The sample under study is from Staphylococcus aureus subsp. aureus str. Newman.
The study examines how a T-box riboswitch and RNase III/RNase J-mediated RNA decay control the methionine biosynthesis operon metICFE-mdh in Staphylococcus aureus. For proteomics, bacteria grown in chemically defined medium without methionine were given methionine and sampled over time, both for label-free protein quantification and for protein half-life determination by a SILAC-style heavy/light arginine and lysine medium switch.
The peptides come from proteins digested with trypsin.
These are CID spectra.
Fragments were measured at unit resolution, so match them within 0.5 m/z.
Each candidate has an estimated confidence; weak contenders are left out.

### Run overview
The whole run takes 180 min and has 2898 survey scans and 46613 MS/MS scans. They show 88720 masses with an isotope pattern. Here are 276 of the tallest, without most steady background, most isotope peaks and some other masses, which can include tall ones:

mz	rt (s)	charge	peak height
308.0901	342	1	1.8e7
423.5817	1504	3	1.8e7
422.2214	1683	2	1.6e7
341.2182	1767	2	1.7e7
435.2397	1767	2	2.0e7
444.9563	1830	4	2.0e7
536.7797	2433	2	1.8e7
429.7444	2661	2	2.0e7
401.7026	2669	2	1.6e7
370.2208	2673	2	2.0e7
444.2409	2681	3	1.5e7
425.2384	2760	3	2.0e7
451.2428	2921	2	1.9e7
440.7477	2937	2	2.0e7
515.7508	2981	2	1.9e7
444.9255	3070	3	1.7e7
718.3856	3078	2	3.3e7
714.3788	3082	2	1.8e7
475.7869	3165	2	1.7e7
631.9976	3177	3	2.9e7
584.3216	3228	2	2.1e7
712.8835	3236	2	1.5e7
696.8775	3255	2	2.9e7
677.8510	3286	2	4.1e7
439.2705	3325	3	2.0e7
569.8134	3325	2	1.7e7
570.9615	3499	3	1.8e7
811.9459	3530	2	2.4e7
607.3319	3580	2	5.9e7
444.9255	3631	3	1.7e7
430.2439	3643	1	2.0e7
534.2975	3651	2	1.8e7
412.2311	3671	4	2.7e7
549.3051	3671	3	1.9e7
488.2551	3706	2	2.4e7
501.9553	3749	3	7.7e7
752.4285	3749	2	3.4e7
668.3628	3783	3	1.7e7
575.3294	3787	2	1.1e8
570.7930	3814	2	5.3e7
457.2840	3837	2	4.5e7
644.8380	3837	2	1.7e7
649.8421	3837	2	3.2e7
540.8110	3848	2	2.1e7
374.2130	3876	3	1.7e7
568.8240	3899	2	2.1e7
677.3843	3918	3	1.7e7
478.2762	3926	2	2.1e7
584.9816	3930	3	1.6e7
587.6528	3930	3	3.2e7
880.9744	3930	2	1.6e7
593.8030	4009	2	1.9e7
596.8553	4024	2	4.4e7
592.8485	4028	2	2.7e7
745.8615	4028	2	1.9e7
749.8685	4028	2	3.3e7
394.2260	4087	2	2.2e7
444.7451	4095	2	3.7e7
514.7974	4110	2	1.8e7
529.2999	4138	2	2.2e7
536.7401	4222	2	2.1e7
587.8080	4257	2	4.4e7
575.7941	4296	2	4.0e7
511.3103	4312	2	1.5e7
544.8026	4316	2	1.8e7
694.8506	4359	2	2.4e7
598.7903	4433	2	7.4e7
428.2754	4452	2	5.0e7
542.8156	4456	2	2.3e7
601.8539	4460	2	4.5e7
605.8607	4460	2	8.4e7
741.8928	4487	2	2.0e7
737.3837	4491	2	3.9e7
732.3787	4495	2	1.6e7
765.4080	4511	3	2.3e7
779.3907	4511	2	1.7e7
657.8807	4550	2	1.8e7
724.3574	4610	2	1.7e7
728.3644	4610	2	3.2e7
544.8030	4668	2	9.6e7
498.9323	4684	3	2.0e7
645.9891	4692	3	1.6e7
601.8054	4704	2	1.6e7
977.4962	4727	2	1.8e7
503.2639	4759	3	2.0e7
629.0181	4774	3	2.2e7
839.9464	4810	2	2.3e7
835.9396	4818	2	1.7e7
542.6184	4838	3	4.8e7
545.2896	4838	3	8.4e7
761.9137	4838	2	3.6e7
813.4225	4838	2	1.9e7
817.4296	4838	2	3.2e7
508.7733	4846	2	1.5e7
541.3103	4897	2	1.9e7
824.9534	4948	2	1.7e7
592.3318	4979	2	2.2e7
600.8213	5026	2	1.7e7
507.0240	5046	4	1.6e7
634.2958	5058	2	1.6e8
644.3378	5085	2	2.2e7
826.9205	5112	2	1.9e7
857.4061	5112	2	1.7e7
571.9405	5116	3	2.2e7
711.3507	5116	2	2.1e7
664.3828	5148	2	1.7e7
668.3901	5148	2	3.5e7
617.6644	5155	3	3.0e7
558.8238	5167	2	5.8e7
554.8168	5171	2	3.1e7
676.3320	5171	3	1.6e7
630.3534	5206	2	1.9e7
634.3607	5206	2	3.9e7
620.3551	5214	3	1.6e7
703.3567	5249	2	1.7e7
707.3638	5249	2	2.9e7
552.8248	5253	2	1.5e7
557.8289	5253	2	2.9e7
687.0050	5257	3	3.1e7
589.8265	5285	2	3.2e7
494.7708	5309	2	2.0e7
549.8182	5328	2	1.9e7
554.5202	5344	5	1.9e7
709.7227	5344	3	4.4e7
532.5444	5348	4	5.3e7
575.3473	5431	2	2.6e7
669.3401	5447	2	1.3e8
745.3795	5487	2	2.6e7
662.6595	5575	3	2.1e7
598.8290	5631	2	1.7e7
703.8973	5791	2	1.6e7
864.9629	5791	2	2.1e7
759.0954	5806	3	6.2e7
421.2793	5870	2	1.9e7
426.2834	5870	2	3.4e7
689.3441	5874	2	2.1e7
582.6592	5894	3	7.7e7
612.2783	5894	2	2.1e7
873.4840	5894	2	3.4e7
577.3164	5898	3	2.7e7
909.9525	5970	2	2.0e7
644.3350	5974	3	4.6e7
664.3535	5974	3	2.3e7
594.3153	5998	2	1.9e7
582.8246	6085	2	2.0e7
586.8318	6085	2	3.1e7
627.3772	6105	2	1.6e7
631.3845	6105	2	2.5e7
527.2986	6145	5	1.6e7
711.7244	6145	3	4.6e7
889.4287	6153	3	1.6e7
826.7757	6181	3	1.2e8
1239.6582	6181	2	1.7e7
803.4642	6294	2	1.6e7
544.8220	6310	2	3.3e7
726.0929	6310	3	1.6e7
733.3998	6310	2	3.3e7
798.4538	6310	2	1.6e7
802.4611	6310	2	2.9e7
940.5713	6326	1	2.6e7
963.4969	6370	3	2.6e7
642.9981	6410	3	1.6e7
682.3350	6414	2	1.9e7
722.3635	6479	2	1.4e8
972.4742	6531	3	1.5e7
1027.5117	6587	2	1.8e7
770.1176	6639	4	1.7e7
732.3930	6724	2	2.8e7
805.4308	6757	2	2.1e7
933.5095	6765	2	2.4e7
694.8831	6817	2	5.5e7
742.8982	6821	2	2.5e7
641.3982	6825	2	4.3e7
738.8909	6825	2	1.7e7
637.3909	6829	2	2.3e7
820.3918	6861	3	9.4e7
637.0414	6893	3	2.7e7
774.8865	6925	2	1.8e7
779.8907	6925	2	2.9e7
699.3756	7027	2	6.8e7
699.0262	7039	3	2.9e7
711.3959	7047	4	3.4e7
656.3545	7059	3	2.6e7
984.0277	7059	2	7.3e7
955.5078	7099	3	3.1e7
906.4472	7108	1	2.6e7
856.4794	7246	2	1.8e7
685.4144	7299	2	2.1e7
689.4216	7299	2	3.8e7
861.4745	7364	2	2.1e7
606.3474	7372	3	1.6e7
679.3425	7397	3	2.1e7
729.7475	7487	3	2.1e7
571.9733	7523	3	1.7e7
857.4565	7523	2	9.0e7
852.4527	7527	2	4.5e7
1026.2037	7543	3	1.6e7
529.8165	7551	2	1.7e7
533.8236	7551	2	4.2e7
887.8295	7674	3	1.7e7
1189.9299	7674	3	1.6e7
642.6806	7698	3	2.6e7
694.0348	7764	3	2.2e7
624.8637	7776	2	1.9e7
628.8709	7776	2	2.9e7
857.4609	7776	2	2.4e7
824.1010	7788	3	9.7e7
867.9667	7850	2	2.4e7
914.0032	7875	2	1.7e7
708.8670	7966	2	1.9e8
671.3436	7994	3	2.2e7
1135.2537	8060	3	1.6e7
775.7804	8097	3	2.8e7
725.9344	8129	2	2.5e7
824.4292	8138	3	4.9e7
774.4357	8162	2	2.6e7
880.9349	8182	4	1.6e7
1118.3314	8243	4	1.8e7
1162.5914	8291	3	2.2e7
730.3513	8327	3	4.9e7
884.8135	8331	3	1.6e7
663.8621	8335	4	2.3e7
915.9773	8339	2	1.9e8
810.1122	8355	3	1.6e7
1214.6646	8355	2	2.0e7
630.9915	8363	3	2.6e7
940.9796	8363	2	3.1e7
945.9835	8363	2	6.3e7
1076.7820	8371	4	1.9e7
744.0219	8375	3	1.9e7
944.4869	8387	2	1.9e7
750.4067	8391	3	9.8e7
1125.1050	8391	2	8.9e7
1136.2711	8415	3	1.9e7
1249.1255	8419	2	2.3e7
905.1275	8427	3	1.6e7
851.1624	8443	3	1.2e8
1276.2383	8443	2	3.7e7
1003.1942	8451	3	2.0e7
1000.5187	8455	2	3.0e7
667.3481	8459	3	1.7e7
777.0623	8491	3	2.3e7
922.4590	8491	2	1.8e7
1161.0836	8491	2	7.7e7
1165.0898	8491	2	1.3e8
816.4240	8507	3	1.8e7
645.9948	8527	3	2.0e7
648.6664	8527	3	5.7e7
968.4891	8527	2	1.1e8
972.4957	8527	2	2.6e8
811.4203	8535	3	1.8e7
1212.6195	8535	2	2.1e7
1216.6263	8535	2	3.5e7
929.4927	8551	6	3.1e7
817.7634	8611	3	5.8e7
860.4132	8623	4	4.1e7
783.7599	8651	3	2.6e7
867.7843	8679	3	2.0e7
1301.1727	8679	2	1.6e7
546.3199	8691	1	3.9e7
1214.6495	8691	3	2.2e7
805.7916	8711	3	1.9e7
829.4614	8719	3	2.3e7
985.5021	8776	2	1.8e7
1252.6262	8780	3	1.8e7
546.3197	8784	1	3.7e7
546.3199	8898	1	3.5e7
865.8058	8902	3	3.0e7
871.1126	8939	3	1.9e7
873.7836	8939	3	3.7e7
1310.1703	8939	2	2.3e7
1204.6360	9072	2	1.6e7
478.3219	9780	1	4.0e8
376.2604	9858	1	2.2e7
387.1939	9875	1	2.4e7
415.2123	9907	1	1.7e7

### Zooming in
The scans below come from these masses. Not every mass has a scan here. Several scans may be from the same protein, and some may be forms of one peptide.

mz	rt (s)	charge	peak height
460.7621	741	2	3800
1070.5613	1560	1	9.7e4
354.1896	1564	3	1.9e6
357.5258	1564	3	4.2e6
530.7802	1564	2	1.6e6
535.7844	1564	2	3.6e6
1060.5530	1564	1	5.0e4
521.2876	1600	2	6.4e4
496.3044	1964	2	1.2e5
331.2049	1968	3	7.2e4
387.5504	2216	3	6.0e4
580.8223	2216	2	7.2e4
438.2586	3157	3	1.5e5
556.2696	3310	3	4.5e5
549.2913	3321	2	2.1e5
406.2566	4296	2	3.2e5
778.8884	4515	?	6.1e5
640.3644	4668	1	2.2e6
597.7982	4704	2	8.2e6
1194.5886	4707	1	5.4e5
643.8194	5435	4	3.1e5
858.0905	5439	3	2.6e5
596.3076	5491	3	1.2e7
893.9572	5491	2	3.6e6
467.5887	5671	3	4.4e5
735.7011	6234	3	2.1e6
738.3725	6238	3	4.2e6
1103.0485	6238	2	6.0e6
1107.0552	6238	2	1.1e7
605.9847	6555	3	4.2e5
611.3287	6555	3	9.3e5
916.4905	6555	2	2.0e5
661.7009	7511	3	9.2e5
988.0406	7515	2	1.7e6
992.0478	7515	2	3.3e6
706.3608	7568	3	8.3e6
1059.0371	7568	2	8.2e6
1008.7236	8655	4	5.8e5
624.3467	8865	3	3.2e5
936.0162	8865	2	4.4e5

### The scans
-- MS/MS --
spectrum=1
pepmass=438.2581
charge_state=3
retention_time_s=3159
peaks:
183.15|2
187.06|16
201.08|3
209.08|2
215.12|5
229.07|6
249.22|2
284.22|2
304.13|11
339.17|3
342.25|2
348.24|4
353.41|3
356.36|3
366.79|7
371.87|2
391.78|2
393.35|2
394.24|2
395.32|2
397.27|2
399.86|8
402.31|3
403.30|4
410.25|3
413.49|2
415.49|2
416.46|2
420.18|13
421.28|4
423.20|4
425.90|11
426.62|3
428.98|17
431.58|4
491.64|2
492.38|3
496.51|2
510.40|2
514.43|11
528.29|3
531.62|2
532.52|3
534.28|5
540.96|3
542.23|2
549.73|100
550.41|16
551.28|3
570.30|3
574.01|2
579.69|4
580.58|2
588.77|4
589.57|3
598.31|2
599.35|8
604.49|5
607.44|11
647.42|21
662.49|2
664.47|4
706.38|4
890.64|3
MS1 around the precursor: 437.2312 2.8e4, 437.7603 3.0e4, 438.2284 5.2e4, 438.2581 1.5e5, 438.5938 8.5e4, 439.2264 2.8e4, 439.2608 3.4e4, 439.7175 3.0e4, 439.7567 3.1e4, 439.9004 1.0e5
Explained peaks: 187.06 (a2), 215.12 (b2), 284.22 (y2), 304.13 (y5++), 397.27 (y3), 423.20 (b4), 492.38 (y4-H2O), 510.40 (y4), 514.43 (y8++), 549.73 (y9++), 570.30 (b5), 599.35 (y10++), 607.44 (y5), 706.38 (b6), 890.64 (y7)
Proposed sequence: DVAHFK[+8.0142]PIIEK[+8.0142]
Est. probability: 99%

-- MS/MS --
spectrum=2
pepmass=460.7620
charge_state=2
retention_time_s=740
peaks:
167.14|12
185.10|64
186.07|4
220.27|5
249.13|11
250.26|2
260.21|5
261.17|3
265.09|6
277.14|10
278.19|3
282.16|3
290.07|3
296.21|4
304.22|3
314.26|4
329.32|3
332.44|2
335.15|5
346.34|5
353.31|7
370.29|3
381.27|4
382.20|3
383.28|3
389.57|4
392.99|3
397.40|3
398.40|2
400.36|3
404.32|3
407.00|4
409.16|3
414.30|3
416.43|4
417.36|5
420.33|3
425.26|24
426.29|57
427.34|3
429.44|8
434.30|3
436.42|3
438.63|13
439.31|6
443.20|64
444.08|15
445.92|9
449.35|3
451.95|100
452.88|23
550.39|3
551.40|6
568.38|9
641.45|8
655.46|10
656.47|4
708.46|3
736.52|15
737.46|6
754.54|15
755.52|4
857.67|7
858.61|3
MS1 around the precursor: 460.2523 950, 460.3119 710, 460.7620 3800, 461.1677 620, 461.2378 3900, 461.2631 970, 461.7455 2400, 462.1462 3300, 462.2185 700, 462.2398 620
Explained peaks: 167.14 (y1-H2O), 185.10 (y1), 249.13 (b2-NH3), 296.21 (y2-NH3), 370.29 (y3), 451.95 (parent-H2O++), 550.39 (y5-H2O), 568.38 (y5), 655.46 (y6), 656.47 (y6 isotope), 708.46 (a7), 736.52 (b7), 754.54 (y7), 755.52 (y7 isotope)
Proposed sequence: R[+10.0083]VSPTGQR[+10.0083]
Est. probability: 99%

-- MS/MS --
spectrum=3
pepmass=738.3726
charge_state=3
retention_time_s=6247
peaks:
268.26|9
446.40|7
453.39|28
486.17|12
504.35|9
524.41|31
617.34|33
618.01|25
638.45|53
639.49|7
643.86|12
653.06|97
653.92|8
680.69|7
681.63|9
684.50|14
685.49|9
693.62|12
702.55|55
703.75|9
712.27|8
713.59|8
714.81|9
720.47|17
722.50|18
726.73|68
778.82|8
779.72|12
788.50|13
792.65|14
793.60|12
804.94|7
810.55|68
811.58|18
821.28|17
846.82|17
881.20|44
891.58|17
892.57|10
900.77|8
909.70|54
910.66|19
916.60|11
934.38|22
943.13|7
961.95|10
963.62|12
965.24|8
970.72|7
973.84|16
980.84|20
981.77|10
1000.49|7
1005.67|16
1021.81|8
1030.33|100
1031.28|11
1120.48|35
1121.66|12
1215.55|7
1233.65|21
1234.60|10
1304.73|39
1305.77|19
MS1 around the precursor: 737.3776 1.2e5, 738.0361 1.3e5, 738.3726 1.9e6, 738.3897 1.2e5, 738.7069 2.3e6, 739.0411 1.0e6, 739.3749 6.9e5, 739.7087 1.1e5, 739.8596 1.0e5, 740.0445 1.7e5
Explained peaks: 268.26 (y2), 453.39 (y4), 504.35 (b5), 524.41 (y5), 617.34 (b12++), 638.45 (y6), 639.49 (y6 isotope), 643.86 (b13-H2O++), 653.06 (b13++), 693.62 (b14-H2O++), 702.55 (b14++), 720.47 (b7), 722.50 (y7-NH3), 779.72 (b16-H2O++), 788.50 (b16++), 810.55 (y8), 811.58 (y8 isotope), 821.28 (b8), 881.20 (b18++), 891.58 (y9-H2O), 892.57 (y9-H2O isotope), 900.77 (b19-H2O++), 909.70 (y9 or b19++), 934.38 (b9), 963.62 (y10-NH3), 970.72 (y19++), 973.84 (b20++), 980.84 (y10), 981.77 (y10 isotope), 1005.67 (b10), 1030.33 (b21++), 1120.48 (b11), 1121.66 (b11 isotope), 1215.55 (b12-H2O), 1233.65 (b12), 1234.60 (b12 isotope), 1304.73 (b13), 1305.77 (b13 isotope)
Proposed sequence: SGETEDTTIADIAVATNAGQIK[+8.0142]
Est. probability: 99%

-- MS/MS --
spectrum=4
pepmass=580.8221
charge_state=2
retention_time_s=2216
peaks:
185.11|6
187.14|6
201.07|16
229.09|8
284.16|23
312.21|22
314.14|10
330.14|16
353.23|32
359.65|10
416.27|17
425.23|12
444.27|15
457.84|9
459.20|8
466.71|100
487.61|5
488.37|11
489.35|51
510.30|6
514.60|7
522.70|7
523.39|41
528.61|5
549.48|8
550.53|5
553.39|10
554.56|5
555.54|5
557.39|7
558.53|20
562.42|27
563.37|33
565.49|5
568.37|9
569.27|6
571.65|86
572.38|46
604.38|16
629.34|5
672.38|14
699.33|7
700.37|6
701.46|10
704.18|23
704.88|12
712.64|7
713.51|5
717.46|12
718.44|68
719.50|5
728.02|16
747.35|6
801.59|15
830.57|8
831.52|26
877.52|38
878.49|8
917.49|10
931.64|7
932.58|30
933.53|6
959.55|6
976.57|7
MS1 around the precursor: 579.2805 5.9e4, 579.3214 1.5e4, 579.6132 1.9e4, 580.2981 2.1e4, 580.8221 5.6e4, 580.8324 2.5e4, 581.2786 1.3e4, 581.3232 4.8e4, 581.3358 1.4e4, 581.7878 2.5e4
Explained peaks: 185.11 (y1), 201.07 (a2), 229.09 (b2), 312.21 (b3-H2O), 330.14 (b3), 353.23 (y3), 359.65 (y6++), 416.27 (y7++), 425.23 (b4-H2O), 457.84 (y8-H2O++), 466.71 (y8++), 489.35 (y4), 523.39 (y9++), 557.39 (b5), 571.65 (parent-H2O++), 604.38 (y5), 672.38 (b6), 718.44 (y6), 719.50 (y6 isotope), 831.52 (y7), 932.58 (y8), 933.53 (y8 isotope), 959.55 (b9-NH3), 976.57 (b9)
Proposed sequence: DITINDK[+8.0142]PAR[+10.0083]
Est. probability: 99%

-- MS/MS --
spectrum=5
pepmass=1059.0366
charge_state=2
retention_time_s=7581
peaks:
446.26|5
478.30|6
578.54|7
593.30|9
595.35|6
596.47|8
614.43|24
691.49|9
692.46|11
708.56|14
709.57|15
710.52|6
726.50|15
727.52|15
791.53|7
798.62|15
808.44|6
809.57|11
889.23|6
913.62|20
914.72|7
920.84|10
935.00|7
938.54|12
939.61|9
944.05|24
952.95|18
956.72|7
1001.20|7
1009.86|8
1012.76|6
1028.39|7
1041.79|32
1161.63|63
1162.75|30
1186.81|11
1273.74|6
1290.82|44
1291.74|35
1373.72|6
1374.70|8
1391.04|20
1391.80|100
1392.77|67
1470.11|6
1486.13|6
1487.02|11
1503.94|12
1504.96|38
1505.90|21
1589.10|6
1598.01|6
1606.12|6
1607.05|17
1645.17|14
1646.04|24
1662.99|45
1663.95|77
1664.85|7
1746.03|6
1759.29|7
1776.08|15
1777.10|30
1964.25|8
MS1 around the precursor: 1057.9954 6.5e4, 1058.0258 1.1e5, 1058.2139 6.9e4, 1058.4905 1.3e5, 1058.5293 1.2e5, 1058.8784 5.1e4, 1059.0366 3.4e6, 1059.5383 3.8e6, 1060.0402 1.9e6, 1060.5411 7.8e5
Explained peaks: 595.35 (b6-H2O), 596.47 (b6-NH3 or y5-H2O), 614.43 (y5), 708.56 (b7-H2O), 709.57 (b7-NH3 or y6-H2O), 726.50 (b7), 727.52 (y6), 798.62 (y7), 809.57 (b8-H2O), 913.62 (y8), 914.72 (y8 isotope), 952.95 (y17++), 956.72 (b9), 1009.86 (y18++), 1161.63 (y10), 1162.75 (y10 isotope), 1186.81 (b11-H2O), 1273.74 (y11-NH3), 1290.82 (y11), 1291.74 (y11 isotope), 1374.70 (y12-NH3), 1391.04 (b13), 1391.80 (y12), 1392.77 (y12 isotope), 1487.02 (b14-NH3 or y13-H2O), 1503.94 (b14), 1504.96 (y13), 1505.90 (y13 isotope), 1606.12 (y14), 1646.04 (y15-NH3), 1662.99 (y15), 1746.03 (b16-H2O), 1776.08 (y16)
Proposed sequence: VNQIGTLTETFDAIEMAQK[+8.0142]
Est. probability: 99%

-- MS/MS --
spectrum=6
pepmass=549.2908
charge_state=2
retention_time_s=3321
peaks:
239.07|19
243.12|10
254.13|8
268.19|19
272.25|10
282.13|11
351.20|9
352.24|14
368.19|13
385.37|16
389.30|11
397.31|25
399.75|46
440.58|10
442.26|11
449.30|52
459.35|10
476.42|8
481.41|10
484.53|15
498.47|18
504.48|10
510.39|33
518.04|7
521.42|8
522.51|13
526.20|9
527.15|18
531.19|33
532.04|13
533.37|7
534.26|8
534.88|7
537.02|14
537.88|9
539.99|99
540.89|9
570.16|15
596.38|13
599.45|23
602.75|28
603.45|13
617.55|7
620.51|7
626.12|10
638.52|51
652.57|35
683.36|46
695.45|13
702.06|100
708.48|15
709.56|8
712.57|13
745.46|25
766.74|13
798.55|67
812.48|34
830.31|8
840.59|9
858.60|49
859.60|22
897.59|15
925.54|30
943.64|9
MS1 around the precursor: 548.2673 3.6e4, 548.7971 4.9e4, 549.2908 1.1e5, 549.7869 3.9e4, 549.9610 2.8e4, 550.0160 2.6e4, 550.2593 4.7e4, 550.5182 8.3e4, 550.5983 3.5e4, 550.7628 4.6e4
Explained peaks: 268.19 (y2), 272.25 (a3), 282.13 (b3-H2O), 397.31 (y3), 399.75 (y6++), 442.26 (b4-H2O), 449.30 (y7++), 510.39 (y4), 620.51 (y5-H2O), 638.52 (y5), 683.36 (b6-H2O), 798.55 (y6), 812.48 (b7-H2O), 830.31 (b7), 897.59 (y7), 925.54 (b8-H2O), 943.64 (b8)
Proposed sequence: EAVC[+57.0215]QLEIK[+8.0142]
Est. probability: 99%

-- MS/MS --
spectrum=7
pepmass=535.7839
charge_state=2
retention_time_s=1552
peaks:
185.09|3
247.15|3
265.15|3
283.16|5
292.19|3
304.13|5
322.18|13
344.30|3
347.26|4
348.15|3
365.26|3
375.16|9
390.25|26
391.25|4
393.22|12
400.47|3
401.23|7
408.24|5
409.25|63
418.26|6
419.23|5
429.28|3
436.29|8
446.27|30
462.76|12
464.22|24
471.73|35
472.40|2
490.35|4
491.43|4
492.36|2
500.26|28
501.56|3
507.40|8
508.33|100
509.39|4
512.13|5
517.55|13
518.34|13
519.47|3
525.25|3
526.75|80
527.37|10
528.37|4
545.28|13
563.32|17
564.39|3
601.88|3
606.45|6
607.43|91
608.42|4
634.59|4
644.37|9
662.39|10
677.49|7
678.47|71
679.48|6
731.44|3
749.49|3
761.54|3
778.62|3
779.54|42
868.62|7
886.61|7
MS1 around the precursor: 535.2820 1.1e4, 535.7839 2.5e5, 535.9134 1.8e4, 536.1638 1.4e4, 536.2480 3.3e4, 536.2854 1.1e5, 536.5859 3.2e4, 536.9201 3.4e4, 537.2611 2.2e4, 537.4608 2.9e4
Explained peaks: 185.09 (y1), 292.19 (b3), 322.18 (y2), 365.26 (a4), 375.16 (b4-H2O), 390.25 (y7++), 393.22 (b4), 409.25 (y3), 436.29 (a5), 446.27 (b5-H2O), 462.76 (y8-H2O++), 464.22 (b5), 471.73 (y8++), 490.35 (y4-H2O), 500.26 (y9++), 508.33 (y4), 509.39 (y4 isotope), 526.75 (parent-H2O++), 545.28 (b6-H2O), 563.32 (b6), 564.39 (b6 isotope), 607.43 (y5), 608.42 (y5 isotope), 644.37 (b7-H2O), 662.39 (b7), 678.47 (y6), 679.48 (y6 isotope), 731.44 (b8-H2O), 749.49 (b8), 761.54 (y7-H2O), 779.54 (y7), 886.61 (b9)
Proposed sequence: AGYTAVVSHR[+10.0083]
Est. probability: 99%

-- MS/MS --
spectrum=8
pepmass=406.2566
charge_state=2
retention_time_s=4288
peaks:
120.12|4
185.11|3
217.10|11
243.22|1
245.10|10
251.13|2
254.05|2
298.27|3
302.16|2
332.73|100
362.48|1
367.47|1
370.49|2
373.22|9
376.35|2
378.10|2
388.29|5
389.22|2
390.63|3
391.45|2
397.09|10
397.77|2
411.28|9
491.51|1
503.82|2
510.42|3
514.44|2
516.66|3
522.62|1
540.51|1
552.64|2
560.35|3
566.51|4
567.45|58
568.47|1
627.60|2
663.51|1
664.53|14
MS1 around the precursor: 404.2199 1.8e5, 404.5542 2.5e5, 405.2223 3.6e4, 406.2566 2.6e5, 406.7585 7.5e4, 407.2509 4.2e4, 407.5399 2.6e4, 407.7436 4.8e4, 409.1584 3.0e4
Explained peaks: 185.11 (y1), 217.10 (a2), 245.10 (b2), 298.27 (y2), 302.16 (b3), 332.73 (y6++), 373.22 (a4), 397.09 (parent-H2O++), 411.28 (y3), 510.42 (y4), 567.45 (y5), 568.47 (y5 isotope), 664.53 (y6)
Proposed sequence: FPGVLIR[+10.0083]
Est. probability: 99%

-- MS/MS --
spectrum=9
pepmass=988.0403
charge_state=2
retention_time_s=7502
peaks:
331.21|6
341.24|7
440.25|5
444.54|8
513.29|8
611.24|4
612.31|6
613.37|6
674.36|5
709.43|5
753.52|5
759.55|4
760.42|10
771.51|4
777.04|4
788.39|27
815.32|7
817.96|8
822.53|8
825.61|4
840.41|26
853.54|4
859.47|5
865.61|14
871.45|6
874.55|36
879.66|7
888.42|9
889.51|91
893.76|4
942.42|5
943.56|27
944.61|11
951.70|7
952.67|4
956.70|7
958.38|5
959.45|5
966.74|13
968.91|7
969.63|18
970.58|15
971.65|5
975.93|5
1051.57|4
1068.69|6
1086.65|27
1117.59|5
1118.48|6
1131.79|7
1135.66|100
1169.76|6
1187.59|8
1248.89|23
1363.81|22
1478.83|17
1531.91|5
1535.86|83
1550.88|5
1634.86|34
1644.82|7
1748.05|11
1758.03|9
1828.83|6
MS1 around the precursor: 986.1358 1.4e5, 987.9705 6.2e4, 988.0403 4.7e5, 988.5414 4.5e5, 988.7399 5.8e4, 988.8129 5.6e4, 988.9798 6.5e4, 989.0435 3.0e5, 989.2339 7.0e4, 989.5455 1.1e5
Explained peaks: 331.21 (y3), 341.24 (b3), 440.25 (b4), 444.54 (y4), 612.31 (b6), 674.36 (y6), 709.43 (b7-H2O), 759.55 (y14-H2O++), 771.51 (y7-NH3), 788.39 (y7), 817.96 (y15++), 822.53 (b8-H2O), 840.41 (b8), 865.61 (y16-H2O++), 871.45 (y8-H2O), 874.55 (y16++), 889.51 (y8), 969.63 (b9-H2O), 1068.69 (b10-H2O), 1086.65 (b10), 1117.59 (y10-H2O), 1135.66 (y10), 1169.76 (b11-H2O), 1187.59 (b11), 1248.89 (y11), 1363.81 (y12), 1478.83 (y13), 1531.91 (b14), 1535.86 (y14), 1634.86 (y15), 1644.82 (b15), 1748.05 (y16), 1758.03 (b16)
Proposed sequence: VQLVGDDLFVTNTEILAK
Est. probability: 99%

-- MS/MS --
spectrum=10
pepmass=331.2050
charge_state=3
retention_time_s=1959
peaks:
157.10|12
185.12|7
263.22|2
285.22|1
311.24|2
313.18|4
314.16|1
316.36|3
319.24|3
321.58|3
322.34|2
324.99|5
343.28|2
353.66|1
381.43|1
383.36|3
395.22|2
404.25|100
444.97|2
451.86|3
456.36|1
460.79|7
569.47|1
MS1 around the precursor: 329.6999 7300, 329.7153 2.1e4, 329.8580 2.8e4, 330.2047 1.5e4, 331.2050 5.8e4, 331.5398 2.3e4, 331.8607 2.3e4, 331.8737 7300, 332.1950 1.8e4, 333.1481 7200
Explained peaks: 157.10 (a2), 185.12 (b2), 316.36 (b6-H2O++), 404.25 (y7++), 451.86 (y8-H2O++), 456.36 (y4), 460.79 (y8++), 569.47 (y5)
Proposed sequence: AITHILTSK[+8.0142]
Est. probability: 99%

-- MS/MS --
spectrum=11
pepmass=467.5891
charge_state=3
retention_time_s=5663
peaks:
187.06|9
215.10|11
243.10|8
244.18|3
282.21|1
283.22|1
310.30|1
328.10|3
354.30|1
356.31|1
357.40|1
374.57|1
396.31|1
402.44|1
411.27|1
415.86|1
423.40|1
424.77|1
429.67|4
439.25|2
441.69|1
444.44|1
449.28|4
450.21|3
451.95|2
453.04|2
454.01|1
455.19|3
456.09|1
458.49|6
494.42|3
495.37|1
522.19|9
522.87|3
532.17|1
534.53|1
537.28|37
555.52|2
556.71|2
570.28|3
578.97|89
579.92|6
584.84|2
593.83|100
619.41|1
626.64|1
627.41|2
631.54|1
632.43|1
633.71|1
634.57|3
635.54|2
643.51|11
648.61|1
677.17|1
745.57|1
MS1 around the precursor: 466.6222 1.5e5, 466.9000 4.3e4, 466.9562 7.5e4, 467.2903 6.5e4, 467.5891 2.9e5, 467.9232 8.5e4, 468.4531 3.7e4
Explained peaks: 187.06 (a2), 215.10 (b2), 328.10 (b3), 537.28 (y9++), 584.84 (y10-H2O++), 593.83 (y10++), 643.51 (y11++)
Proposed sequence: DVLPEDIVDIHK[+8.0142]
Est. probability: 50%

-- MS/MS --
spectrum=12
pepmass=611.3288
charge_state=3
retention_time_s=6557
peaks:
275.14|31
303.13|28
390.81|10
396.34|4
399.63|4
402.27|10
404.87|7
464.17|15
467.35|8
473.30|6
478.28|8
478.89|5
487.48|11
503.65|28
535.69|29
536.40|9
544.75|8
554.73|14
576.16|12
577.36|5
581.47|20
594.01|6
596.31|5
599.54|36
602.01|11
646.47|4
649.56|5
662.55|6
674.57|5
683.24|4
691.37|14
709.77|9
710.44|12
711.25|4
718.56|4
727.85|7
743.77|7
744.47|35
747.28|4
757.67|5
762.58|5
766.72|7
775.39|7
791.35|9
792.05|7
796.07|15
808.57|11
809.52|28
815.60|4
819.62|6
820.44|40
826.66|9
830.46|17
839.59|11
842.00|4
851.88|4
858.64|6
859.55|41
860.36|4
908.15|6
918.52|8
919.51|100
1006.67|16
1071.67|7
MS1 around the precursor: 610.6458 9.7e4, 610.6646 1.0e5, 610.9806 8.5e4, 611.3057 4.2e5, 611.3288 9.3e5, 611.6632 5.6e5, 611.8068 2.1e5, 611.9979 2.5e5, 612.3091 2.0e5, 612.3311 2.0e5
Explained peaks: 396.34 (y3), 467.35 (y4), 478.28 (b8-H2O++), 487.48 (b8++), 581.47 (y5), 662.55 (b6-NH3), 744.47 (y6), 796.07 (y13++), 808.57 (b7-H2O), 826.66 (b7), 830.46 (b14-H2O++), 839.59 (b14++), 859.55 (y7), 860.36 (y7 isotope), 1006.67 (y8)
Proposed sequence: QLK[+8.0142]PFGFFDYNALQK[+8.0142]
Est. probability: 99%

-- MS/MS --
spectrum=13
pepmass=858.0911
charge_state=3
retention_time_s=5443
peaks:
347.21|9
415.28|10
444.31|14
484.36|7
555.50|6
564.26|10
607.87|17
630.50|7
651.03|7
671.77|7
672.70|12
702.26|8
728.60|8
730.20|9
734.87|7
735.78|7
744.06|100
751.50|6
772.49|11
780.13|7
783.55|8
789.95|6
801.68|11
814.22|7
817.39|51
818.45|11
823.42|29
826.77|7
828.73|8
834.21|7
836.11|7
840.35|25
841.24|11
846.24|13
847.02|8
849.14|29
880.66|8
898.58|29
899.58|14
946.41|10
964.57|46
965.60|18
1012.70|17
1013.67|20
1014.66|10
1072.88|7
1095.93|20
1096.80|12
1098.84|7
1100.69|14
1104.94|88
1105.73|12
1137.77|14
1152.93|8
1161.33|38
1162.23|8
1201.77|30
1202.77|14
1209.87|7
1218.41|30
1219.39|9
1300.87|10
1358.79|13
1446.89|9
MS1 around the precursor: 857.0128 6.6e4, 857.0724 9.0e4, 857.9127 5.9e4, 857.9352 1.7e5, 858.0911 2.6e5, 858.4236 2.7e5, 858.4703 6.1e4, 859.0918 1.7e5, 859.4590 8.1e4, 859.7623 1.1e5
Explained peaks: 347.21 (b3-H2O), 444.31 (b4-H2O), 564.26 (b10++), 607.87 (b11++), 630.50 (b6-H2O), 783.55 (y6), 880.66 (y7-H2O), 898.58 (y7), 899.58 (y7 isotope), 1012.70 (b9), 1098.84 (y9), 1104.94 (y19++), 1161.33 (y20++), 1218.41 (y21++), 1358.79 (y11)
Proposed sequence: HNIPVSINHDSPYSIDQNLWGR[+10.0083]
Est. probability: 99%

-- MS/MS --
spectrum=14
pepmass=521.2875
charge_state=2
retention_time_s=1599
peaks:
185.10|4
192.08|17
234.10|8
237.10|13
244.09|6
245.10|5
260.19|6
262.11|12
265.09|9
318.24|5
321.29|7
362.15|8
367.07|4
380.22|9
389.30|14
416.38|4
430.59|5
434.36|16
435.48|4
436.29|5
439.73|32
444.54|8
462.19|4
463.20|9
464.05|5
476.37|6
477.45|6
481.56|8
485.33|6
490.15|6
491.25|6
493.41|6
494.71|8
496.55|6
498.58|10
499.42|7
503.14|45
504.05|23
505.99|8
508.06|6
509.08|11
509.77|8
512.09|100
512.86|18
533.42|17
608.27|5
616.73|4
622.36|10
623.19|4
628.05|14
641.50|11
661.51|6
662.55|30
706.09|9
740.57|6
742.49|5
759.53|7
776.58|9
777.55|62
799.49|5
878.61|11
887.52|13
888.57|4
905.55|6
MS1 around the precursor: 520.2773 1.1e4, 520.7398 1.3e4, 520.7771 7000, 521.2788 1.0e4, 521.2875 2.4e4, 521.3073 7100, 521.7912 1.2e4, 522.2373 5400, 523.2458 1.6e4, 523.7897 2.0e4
Explained peaks: 237.10 (a2), 265.09 (b2), 321.29 (y2), 362.15 (b3-H2O), 380.22 (b3), 389.30 (y6++), 416.38 (y3-H2O), 434.36 (y3), 435.48 (y3 isotope), 439.73 (y7++), 512.09 (parent-H2O++), 533.42 (y4), 608.27 (b5), 662.55 (y5), 759.53 (y6-H2O), 777.55 (y6), 878.61 (y7), 887.52 (b7), 888.57 (b7 isotope)
Proposed sequence: YTDEVIR[+10.0083]K[+8.0142]
Est. probability: 99%

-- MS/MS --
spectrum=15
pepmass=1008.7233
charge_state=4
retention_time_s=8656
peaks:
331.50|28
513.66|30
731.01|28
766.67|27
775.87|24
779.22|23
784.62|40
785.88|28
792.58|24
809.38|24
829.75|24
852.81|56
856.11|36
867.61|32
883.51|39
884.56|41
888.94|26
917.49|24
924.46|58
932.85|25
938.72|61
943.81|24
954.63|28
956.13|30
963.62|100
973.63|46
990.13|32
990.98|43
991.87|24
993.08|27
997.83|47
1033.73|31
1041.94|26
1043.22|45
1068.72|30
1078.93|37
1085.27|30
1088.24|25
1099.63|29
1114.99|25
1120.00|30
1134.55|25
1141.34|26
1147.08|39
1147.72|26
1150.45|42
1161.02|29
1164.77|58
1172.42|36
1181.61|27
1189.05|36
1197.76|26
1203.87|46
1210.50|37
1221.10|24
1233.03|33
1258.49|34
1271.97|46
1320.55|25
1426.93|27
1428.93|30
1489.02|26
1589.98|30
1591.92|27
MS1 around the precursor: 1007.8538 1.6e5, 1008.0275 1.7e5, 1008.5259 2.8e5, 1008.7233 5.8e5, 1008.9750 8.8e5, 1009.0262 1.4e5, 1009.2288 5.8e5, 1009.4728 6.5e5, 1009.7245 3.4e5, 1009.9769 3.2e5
Explained peaks: 731.01 (b13++), 867.61 (y14++), 1043.22 (b18++), 1099.63 (b19++), 1141.34 (b20-H2O++), 1150.45 (b20++), 1161.02 (y19++), 1172.42 (y9), 1197.76 (b21-H2O++)
Proposed sequence: TAAEQVDYLEQLVDK[+8.0142]YPIITIEDGM[+15.9949]DENDWDGWK[+8.0142]
Est. probability: 55%

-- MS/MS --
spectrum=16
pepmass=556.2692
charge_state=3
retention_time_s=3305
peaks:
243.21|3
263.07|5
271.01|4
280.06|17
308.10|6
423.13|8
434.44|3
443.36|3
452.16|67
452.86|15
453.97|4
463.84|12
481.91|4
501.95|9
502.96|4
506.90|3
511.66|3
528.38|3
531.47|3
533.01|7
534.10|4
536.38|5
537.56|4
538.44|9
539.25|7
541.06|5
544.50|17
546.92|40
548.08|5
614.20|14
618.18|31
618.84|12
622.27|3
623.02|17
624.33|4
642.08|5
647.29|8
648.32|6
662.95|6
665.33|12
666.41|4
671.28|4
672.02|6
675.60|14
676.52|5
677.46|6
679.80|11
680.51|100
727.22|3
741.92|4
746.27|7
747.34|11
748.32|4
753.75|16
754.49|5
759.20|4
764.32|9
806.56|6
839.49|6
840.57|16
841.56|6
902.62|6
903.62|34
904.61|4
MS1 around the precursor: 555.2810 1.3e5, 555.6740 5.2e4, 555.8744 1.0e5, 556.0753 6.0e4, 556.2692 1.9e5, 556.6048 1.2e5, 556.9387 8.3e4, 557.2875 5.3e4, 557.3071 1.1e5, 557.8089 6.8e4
Explained peaks: 280.06 (a2), 308.10 (b2), 423.13 (b3), 452.16 (y7++), 501.95 (y8++), 623.02 (y10++), 647.29 (b5-H2O), 665.33 (b5), 666.41 (b5 isotope), 677.46 (y5), 680.51 (y11++), 753.75 (y12++), 764.32 (b6), 806.56 (y6), 903.62 (y7), 904.61 (y7 isotope)
Proposed sequence: C[+57.0215]FDQNVPEEINR[+10.0083]K[+8.0142]
Est. probability: 99%

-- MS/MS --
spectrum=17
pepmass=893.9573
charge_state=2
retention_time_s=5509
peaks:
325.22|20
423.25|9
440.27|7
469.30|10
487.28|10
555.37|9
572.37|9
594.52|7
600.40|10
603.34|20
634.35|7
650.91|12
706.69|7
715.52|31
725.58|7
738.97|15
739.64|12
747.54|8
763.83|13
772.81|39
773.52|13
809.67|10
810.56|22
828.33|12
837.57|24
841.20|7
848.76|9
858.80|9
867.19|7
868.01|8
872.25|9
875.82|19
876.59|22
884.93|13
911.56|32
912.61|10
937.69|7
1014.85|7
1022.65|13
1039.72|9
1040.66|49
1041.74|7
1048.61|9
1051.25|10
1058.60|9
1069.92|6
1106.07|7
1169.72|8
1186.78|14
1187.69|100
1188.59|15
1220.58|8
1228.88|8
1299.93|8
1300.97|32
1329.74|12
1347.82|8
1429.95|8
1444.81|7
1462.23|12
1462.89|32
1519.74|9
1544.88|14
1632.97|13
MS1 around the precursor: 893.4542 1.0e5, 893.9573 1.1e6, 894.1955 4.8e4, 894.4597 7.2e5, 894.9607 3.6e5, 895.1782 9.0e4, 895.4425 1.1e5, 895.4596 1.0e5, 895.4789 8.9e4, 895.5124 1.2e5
Explained peaks: 325.22 (y3), 423.25 (y4-NH3), 440.27 (y4), 469.30 (b4-H2O), 487.28 (b4), 572.37 (a5), 594.52 (y10++), 600.40 (b5), 603.34 (y5), 650.91 (y11++), 706.69 (y12-H2O++), 715.52 (y12++), 739.64 (y6), 747.54 (b6), 772.81 (y13++), 810.56 (y7), 837.57 (y14++), 876.59 (b7), 884.93 (parent-H2O++), 911.56 (y8), 912.61 (y8 isotope), 1022.65 (y9-H2O), 1040.66 (y9), 1041.74 (y9 isotope), 1048.61 (b9), 1169.72 (y10-H2O), 1187.69 (y10), 1188.59 (y10 isotope), 1300.97 (y11), 1329.74 (b11-H2O), 1347.82 (b11), 1429.95 (y12), 1444.81 (b12-H2O), 1462.89 (b12), 1519.74 (b13), 1544.88 (y13), 1632.97 (b14)
Proposed sequence: IEDELFETAK[+8.0142]YDGIK[+8.0142]
Est. probability: 99%

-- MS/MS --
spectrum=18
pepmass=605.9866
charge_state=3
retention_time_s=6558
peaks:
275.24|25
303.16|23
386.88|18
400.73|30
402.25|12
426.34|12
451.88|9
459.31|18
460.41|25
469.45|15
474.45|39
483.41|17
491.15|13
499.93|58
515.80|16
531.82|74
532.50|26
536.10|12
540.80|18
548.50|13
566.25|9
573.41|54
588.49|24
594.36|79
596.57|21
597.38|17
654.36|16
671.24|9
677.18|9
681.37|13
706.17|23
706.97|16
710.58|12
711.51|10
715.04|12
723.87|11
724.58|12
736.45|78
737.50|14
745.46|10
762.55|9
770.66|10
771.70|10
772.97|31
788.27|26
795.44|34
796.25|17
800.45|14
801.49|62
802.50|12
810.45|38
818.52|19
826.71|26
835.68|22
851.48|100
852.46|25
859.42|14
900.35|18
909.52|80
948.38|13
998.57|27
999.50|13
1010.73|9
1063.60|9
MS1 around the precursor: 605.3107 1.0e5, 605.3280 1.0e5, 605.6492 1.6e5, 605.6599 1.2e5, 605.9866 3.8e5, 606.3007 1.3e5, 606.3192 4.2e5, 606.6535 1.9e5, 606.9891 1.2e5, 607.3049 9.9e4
Explained peaks: 275.24 (y2), 426.34 (y7++), 459.31 (y4), 474.45 (b8-H2O++), 483.41 (b8++), 499.93 (y8++), 531.82 (b9-H2O++), 540.80 (b9++), 573.41 (y5), 715.04 (b12++ or y12-H2O++), 723.87 (y12++), 736.45 (y6), 737.50 (y6 isotope), 762.55 (b13-H2O++), 771.70 (b13++), 788.27 (y13++), 800.45 (b7-H2O), 818.52 (b7), 835.68 (b14++ or y14-H2O++), 851.48 (y7), 852.46 (y7 isotope), 998.57 (y8), 999.50 (y8 isotope)
Proposed sequence: QLKPFGFFDYNALQK
Est. probability: 99%

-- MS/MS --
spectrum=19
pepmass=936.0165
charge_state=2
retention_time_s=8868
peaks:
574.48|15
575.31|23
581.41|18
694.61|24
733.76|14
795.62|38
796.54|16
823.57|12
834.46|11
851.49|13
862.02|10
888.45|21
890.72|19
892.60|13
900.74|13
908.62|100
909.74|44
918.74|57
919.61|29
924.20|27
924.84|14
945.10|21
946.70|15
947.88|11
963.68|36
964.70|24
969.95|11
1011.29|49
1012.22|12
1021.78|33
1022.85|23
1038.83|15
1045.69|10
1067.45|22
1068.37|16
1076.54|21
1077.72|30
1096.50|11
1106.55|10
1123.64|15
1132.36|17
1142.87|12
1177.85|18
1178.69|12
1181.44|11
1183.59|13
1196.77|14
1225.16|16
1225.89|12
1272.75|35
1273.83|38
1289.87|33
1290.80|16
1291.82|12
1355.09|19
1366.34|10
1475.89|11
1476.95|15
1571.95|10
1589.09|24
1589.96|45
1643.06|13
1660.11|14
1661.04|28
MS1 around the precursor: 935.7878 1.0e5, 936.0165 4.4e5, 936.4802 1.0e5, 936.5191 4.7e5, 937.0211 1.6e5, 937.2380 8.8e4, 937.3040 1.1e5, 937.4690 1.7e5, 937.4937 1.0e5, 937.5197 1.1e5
Explained peaks: 581.41 (y6), 694.61 (y7), 795.62 (y8), 796.54 (y8 isotope), 890.72 (y9-H2O), 908.62 (y9), 909.74 (y9 isotope), 963.68 (b8), 964.70 (b8 isotope), 1021.78 (y10), 1022.85 (y10 isotope), 1076.54 (b9), 1177.85 (b10), 1178.69 (b10 isotope), 1272.75 (b11-H2O), 1475.89 (b13), 1571.95 (b14-NH3), 1589.09 (b14 or y15-H2O), 1643.06 (b15-NH3), 1660.11 (b15)
Proposed sequence: TYELDDLILTLNALAGK[+8.0142]
Est. probability: 99%

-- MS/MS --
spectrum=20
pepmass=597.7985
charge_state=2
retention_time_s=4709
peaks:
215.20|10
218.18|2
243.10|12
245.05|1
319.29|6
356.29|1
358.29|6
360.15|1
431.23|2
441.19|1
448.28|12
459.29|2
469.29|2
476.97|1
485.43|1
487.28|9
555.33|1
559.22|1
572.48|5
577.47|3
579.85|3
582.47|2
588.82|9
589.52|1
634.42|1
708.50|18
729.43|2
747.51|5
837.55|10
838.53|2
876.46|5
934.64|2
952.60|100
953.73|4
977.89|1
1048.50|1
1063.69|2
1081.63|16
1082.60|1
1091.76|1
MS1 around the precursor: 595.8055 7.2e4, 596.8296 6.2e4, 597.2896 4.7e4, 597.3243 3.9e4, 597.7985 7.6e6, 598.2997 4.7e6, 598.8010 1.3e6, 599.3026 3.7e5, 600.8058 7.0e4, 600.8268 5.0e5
Compared with scan 17, this peptide measures about 592.32 Da lighter. Recurring here: scan 17's b4, b6 and b7. Shifted by that mass: scan 17's y8 to 319.29 (y3 here), y9 to 448.28 (y4 here), y11 to 708.50 (y6 here), y12 to 837.55 (y7 here), y13 to 952.60 (y8 here).
Explained peaks: 215.20 (a2), 243.10 (b2), 319.29 (y3), 358.29 (b3), 431.23 (y4-NH3), 448.28 (y4), 469.29 (b4-H2O), 487.28 (b4), 572.48 (a5), 577.47 (y5-H2O), 588.82 (parent-H2O++), 708.50 (y6), 729.43 (b6-H2O), 747.51 (b6), 837.55 (y7), 838.53 (y7 isotope), 876.46 (b7), 952.60 (y8), 953.73 (y8 isotope), 1081.63 (y9), 1082.60 (y9 isotope)
Proposed sequence: IEDELFETAK
Est. probability: 99%

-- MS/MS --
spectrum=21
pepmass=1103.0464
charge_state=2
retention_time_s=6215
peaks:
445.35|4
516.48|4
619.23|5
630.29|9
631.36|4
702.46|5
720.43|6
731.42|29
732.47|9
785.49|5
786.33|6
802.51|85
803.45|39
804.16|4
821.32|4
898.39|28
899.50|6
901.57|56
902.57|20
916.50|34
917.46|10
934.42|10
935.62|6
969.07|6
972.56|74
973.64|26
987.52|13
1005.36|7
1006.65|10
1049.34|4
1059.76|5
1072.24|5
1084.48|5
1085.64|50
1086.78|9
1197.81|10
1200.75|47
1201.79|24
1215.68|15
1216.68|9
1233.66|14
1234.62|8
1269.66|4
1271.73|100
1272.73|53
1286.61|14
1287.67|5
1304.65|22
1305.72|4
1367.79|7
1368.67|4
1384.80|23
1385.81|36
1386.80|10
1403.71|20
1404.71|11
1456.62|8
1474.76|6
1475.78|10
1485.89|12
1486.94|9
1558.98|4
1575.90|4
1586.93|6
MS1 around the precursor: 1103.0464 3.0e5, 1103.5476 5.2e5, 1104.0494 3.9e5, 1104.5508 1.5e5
Relative to scan 3, this peptide measures about 8.02 Da lighter. The peaks in common include that scan's b7, b8, b9, b10, b12 and b13. Shifted by that mass: scan 3's y4 to 445.35, y5 to 516.48, y6 to 630.29, y8 to 802.51, y10 to 972.56.
Explained peaks: 445.35 (y4), 516.48 (y5), 619.23 (b6), 630.29 (y6), 631.36 (y6 isotope), 702.46 (b7-H2O), 720.43 (b7), 731.42 (y7), 732.47 (y7 isotope), 785.49 (y8-NH3), 802.51 (y8), 803.45 (y8 isotope), 821.32 (b8), 901.57 (y9), 902.57 (y9 isotope), 934.42 (b9), 972.56 (y10), 973.64 (y10 isotope), 987.52 (b10-H2O), 1005.36 (b10), 1059.76 (y21++), 1085.64 (y11), 1086.78 (y11 isotope), 1200.75 (y12), 1201.79 (y12 isotope), 1215.68 (b12-H2O), 1216.68 (b12-H2O isotope), 1233.66 (b12), 1234.62 (b12 isotope), 1271.73 (y13), 1272.73 (y13 isotope), 1286.61 (b13-H2O), 1287.67 (b13-H2O isotope), 1304.65 (b13), 1305.72 (b13 isotope), 1367.79 (y14-NH3), 1368.67 (y14-NH3 isotope), 1384.80 (y14), 1403.71 (b14), 1404.71 (b14 isotope), 1456.62 (b15-H2O), 1474.76 (b15), 1485.89 (y15), 1486.94 (y15 isotope), 1575.90 (b16), 1586.93 (y16)
Proposed sequence: SGETEDTTIADIAVATNAGQIK
Est. probability: 99%

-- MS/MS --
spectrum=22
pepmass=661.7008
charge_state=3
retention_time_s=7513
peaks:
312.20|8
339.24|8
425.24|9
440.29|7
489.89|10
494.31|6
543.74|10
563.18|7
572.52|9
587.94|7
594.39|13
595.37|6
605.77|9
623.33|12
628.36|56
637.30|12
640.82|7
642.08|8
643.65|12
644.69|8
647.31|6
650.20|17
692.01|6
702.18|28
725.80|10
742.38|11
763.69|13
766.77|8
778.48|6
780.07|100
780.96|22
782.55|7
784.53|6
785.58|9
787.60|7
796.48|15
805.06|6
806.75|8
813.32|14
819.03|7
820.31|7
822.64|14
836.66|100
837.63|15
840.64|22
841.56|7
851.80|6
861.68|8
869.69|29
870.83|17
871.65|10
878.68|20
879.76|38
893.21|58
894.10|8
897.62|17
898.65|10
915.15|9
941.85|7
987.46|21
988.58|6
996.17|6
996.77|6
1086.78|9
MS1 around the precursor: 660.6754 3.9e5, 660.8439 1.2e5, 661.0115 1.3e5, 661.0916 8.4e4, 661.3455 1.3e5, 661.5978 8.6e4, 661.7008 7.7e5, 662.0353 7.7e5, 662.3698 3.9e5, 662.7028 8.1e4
Compared with scan 9, this peptide measures about 8.01 Da heavier. The peaks in common include scan 9's b4, b8 and b10. Shifted by that mass, divided by the ion's charge: scan 9's y3 to 339.24, y7 to 796.48, y8 to 897.62, y16++ to 878.68.
Explained peaks: 339.24 (y3), 440.29 (b4), 494.31 (b9++), 543.74 (b10++), 572.52 (y10++), 594.39 (b11++ or b6-H2O), 702.18 (b13++), 778.48 (y7-H2O), 796.48 (y7), 840.64 (b8), 841.56 (b8 isotope), 869.69 (y16-H2O++), 878.68 (y16++), 879.76 (b16++), 897.62 (y8), 898.65 (y8 isotope), 915.15 (b17++), 987.46 (b9), 988.58 (b9 isotope), 996.77 (y9), 1086.78 (b10)
Proposed sequence: VQLVGDDLFVTNTEILAK[+8.0142]
Est. probability: 90%

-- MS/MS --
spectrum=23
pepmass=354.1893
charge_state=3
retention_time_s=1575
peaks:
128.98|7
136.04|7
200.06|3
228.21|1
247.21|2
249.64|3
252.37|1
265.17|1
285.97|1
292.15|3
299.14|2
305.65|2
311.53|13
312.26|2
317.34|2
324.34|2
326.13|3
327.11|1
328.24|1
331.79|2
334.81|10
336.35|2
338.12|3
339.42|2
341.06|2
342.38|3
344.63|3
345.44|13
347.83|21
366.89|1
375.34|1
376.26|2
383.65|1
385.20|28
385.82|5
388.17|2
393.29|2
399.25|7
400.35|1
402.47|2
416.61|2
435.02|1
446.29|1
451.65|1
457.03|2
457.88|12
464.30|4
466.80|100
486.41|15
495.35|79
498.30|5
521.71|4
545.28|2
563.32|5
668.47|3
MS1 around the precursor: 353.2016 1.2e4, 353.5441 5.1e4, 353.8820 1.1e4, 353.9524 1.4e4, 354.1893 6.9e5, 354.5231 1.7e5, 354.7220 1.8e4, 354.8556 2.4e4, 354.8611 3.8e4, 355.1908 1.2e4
Against scan 7, this peptide measures about 10.01 Da lighter. Recurring here: scan 7's b3, b5 and b6. Shifted by that mass, divided by the ion's charge: scan 7's y3 to 399.25, y4 to 498.30, y6 to 668.47, y7++ to 385.20, y8++ to 466.80.
Explained peaks: 128.98 (b2), 136.04 (imm. Y), 249.64 (y4++), 292.15 (b3), 311.53 (y8+++), 331.79 (b7++), 334.81 (y6++), 385.20 (y7++), 399.25 (y3), 400.35 (y3 isotope), 457.88 (y8-H2O++), 464.30 (b5), 466.80 (y8++), 486.41 (y9-H2O++), 495.35 (y9++), 498.30 (y4), 563.32 (b6), 668.47 (y6)
Proposed sequence: AGYTAVVSHR
Est. probability: 99%

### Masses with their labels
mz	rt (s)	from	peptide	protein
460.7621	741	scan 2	R[+10.0083]VSPTGQR[+10.0083]	RNA pseudouridylate synthase (A0A0H3K905)
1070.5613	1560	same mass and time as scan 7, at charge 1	AGYTAVVSHR[+10.0083]	eno
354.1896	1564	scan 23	AGYTAVVSHR	eno
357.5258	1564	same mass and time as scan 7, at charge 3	AGYTAVVSHR[+10.0083]	eno
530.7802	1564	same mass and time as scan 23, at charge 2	AGYTAVVSHR	eno
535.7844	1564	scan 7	AGYTAVVSHR[+10.0083]	eno
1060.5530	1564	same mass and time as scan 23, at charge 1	AGYTAVVSHR	eno
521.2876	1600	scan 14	YTDEVIR[+10.0083]K[+8.0142]	rsbU
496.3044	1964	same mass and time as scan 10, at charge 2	AITHILTSK[+8.0142]	RNA pseudouridylate synthase (A0A0H3K905)
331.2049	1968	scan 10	AITHILTSK[+8.0142]	RNA pseudouridylate synthase (A0A0H3K905)
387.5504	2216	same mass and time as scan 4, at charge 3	DITINDK[+8.0142]PAR[+10.0083]	RNA pseudouridylate synthase (A0A0H3K905)
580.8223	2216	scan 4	DITINDK[+8.0142]PAR[+10.0083]	RNA pseudouridylate synthase (A0A0H3K905)
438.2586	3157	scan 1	DVAHFK[+8.0142]PIIEK[+8.0142]	argG
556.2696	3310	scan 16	C[+57.0215]FDQNVPEEINR[+10.0083]K[+8.0142]	capG
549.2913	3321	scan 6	EAVC[+57.0215]QLEIK[+8.0142]	RNA pseudouridylate synthase (A0A0H3K905)
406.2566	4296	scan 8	FPGVLIR[+10.0083]	capG
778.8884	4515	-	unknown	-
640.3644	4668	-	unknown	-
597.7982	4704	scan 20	IEDELFETAK	eno
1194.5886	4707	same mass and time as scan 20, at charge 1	IEDELFETAK	eno
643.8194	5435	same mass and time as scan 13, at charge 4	HNIPVSINHDSPYSIDQNLWGR[+10.0083]	argG
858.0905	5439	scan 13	HNIPVSINHDSPYSIDQNLWGR[+10.0083]	argG
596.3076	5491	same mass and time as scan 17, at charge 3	IEDELFETAK[+8.0142]YDGIK[+8.0142]	eno
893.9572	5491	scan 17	IEDELFETAK[+8.0142]YDGIK[+8.0142]	eno
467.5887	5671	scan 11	DVLPEDIVDIHK[+8.0142] (uncertain)	rsbU, if the peptide is right
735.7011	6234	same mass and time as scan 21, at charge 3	SGETEDTTIADIAVATNAGQIK	eno
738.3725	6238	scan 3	SGETEDTTIADIAVATNAGQIK[+8.0142]	eno
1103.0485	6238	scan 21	SGETEDTTIADIAVATNAGQIK	eno
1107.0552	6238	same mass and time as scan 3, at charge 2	SGETEDTTIADIAVATNAGQIK[+8.0142]	eno
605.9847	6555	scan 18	QLKPFGFFDYNALQK	capG
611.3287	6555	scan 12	QLK[+8.0142]PFGFFDYNALQK[+8.0142]	capG
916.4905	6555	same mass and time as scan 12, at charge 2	QLK[+8.0142]PFGFFDYNALQK[+8.0142]	capG
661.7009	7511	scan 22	VQLVGDDLFVTNTEILAK[+8.0142]	eno
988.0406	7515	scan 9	VQLVGDDLFVTNTEILAK	eno
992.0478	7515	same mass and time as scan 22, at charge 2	VQLVGDDLFVTNTEILAK[+8.0142]	eno
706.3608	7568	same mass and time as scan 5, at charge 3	VNQIGTLTETFDAIEMAQK[+8.0142]	eno
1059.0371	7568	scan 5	VNQIGTLTETFDAIEMAQK[+8.0142]	eno
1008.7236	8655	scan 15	TAAEQVDYLEQLVDK[+8.0142]YPIITIEDGM[+15.9949]DENDWDGWK[+8.0142] (uncertain)	eno, if the peptide is right
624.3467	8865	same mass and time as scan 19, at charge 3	TYELDDLILTLNALAGK[+8.0142]	argG
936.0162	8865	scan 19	TYELDDLILTLNALAGK[+8.0142]	argG

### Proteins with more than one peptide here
- Scans 1, 13 and 19: 3 peptides of Argininosuccinate synthase (argG, A6QFH2). These scans cover residues 160-181, 232-248 and 293-303 of its 401 residues.
- Scans 2, 4, 6 and 10: 4 peptides of RNA pseudouridylate synthase (NWMN_1742, A0A0H3K905). These scans cover residues 36-45, 187-203 and 207-215 of its 273 residues.
- Scans 3, 5, 7, 9, 17, 20, 21, 22 and 23: 6 peptides of Enolase (eno, A6QF85). These scans cover residues 313-330, 344-394 and 413-427 of its 434 residues. Scan 15 may belong here too.
- Scans 8, 12, 16 and 18: 3 peptides of Capsular polysaccharide synthesis enzyme CapG (capG, A0A0H3K5M7). These scans cover residues 123-135, 259-273 and 294-300 of its 374 residues.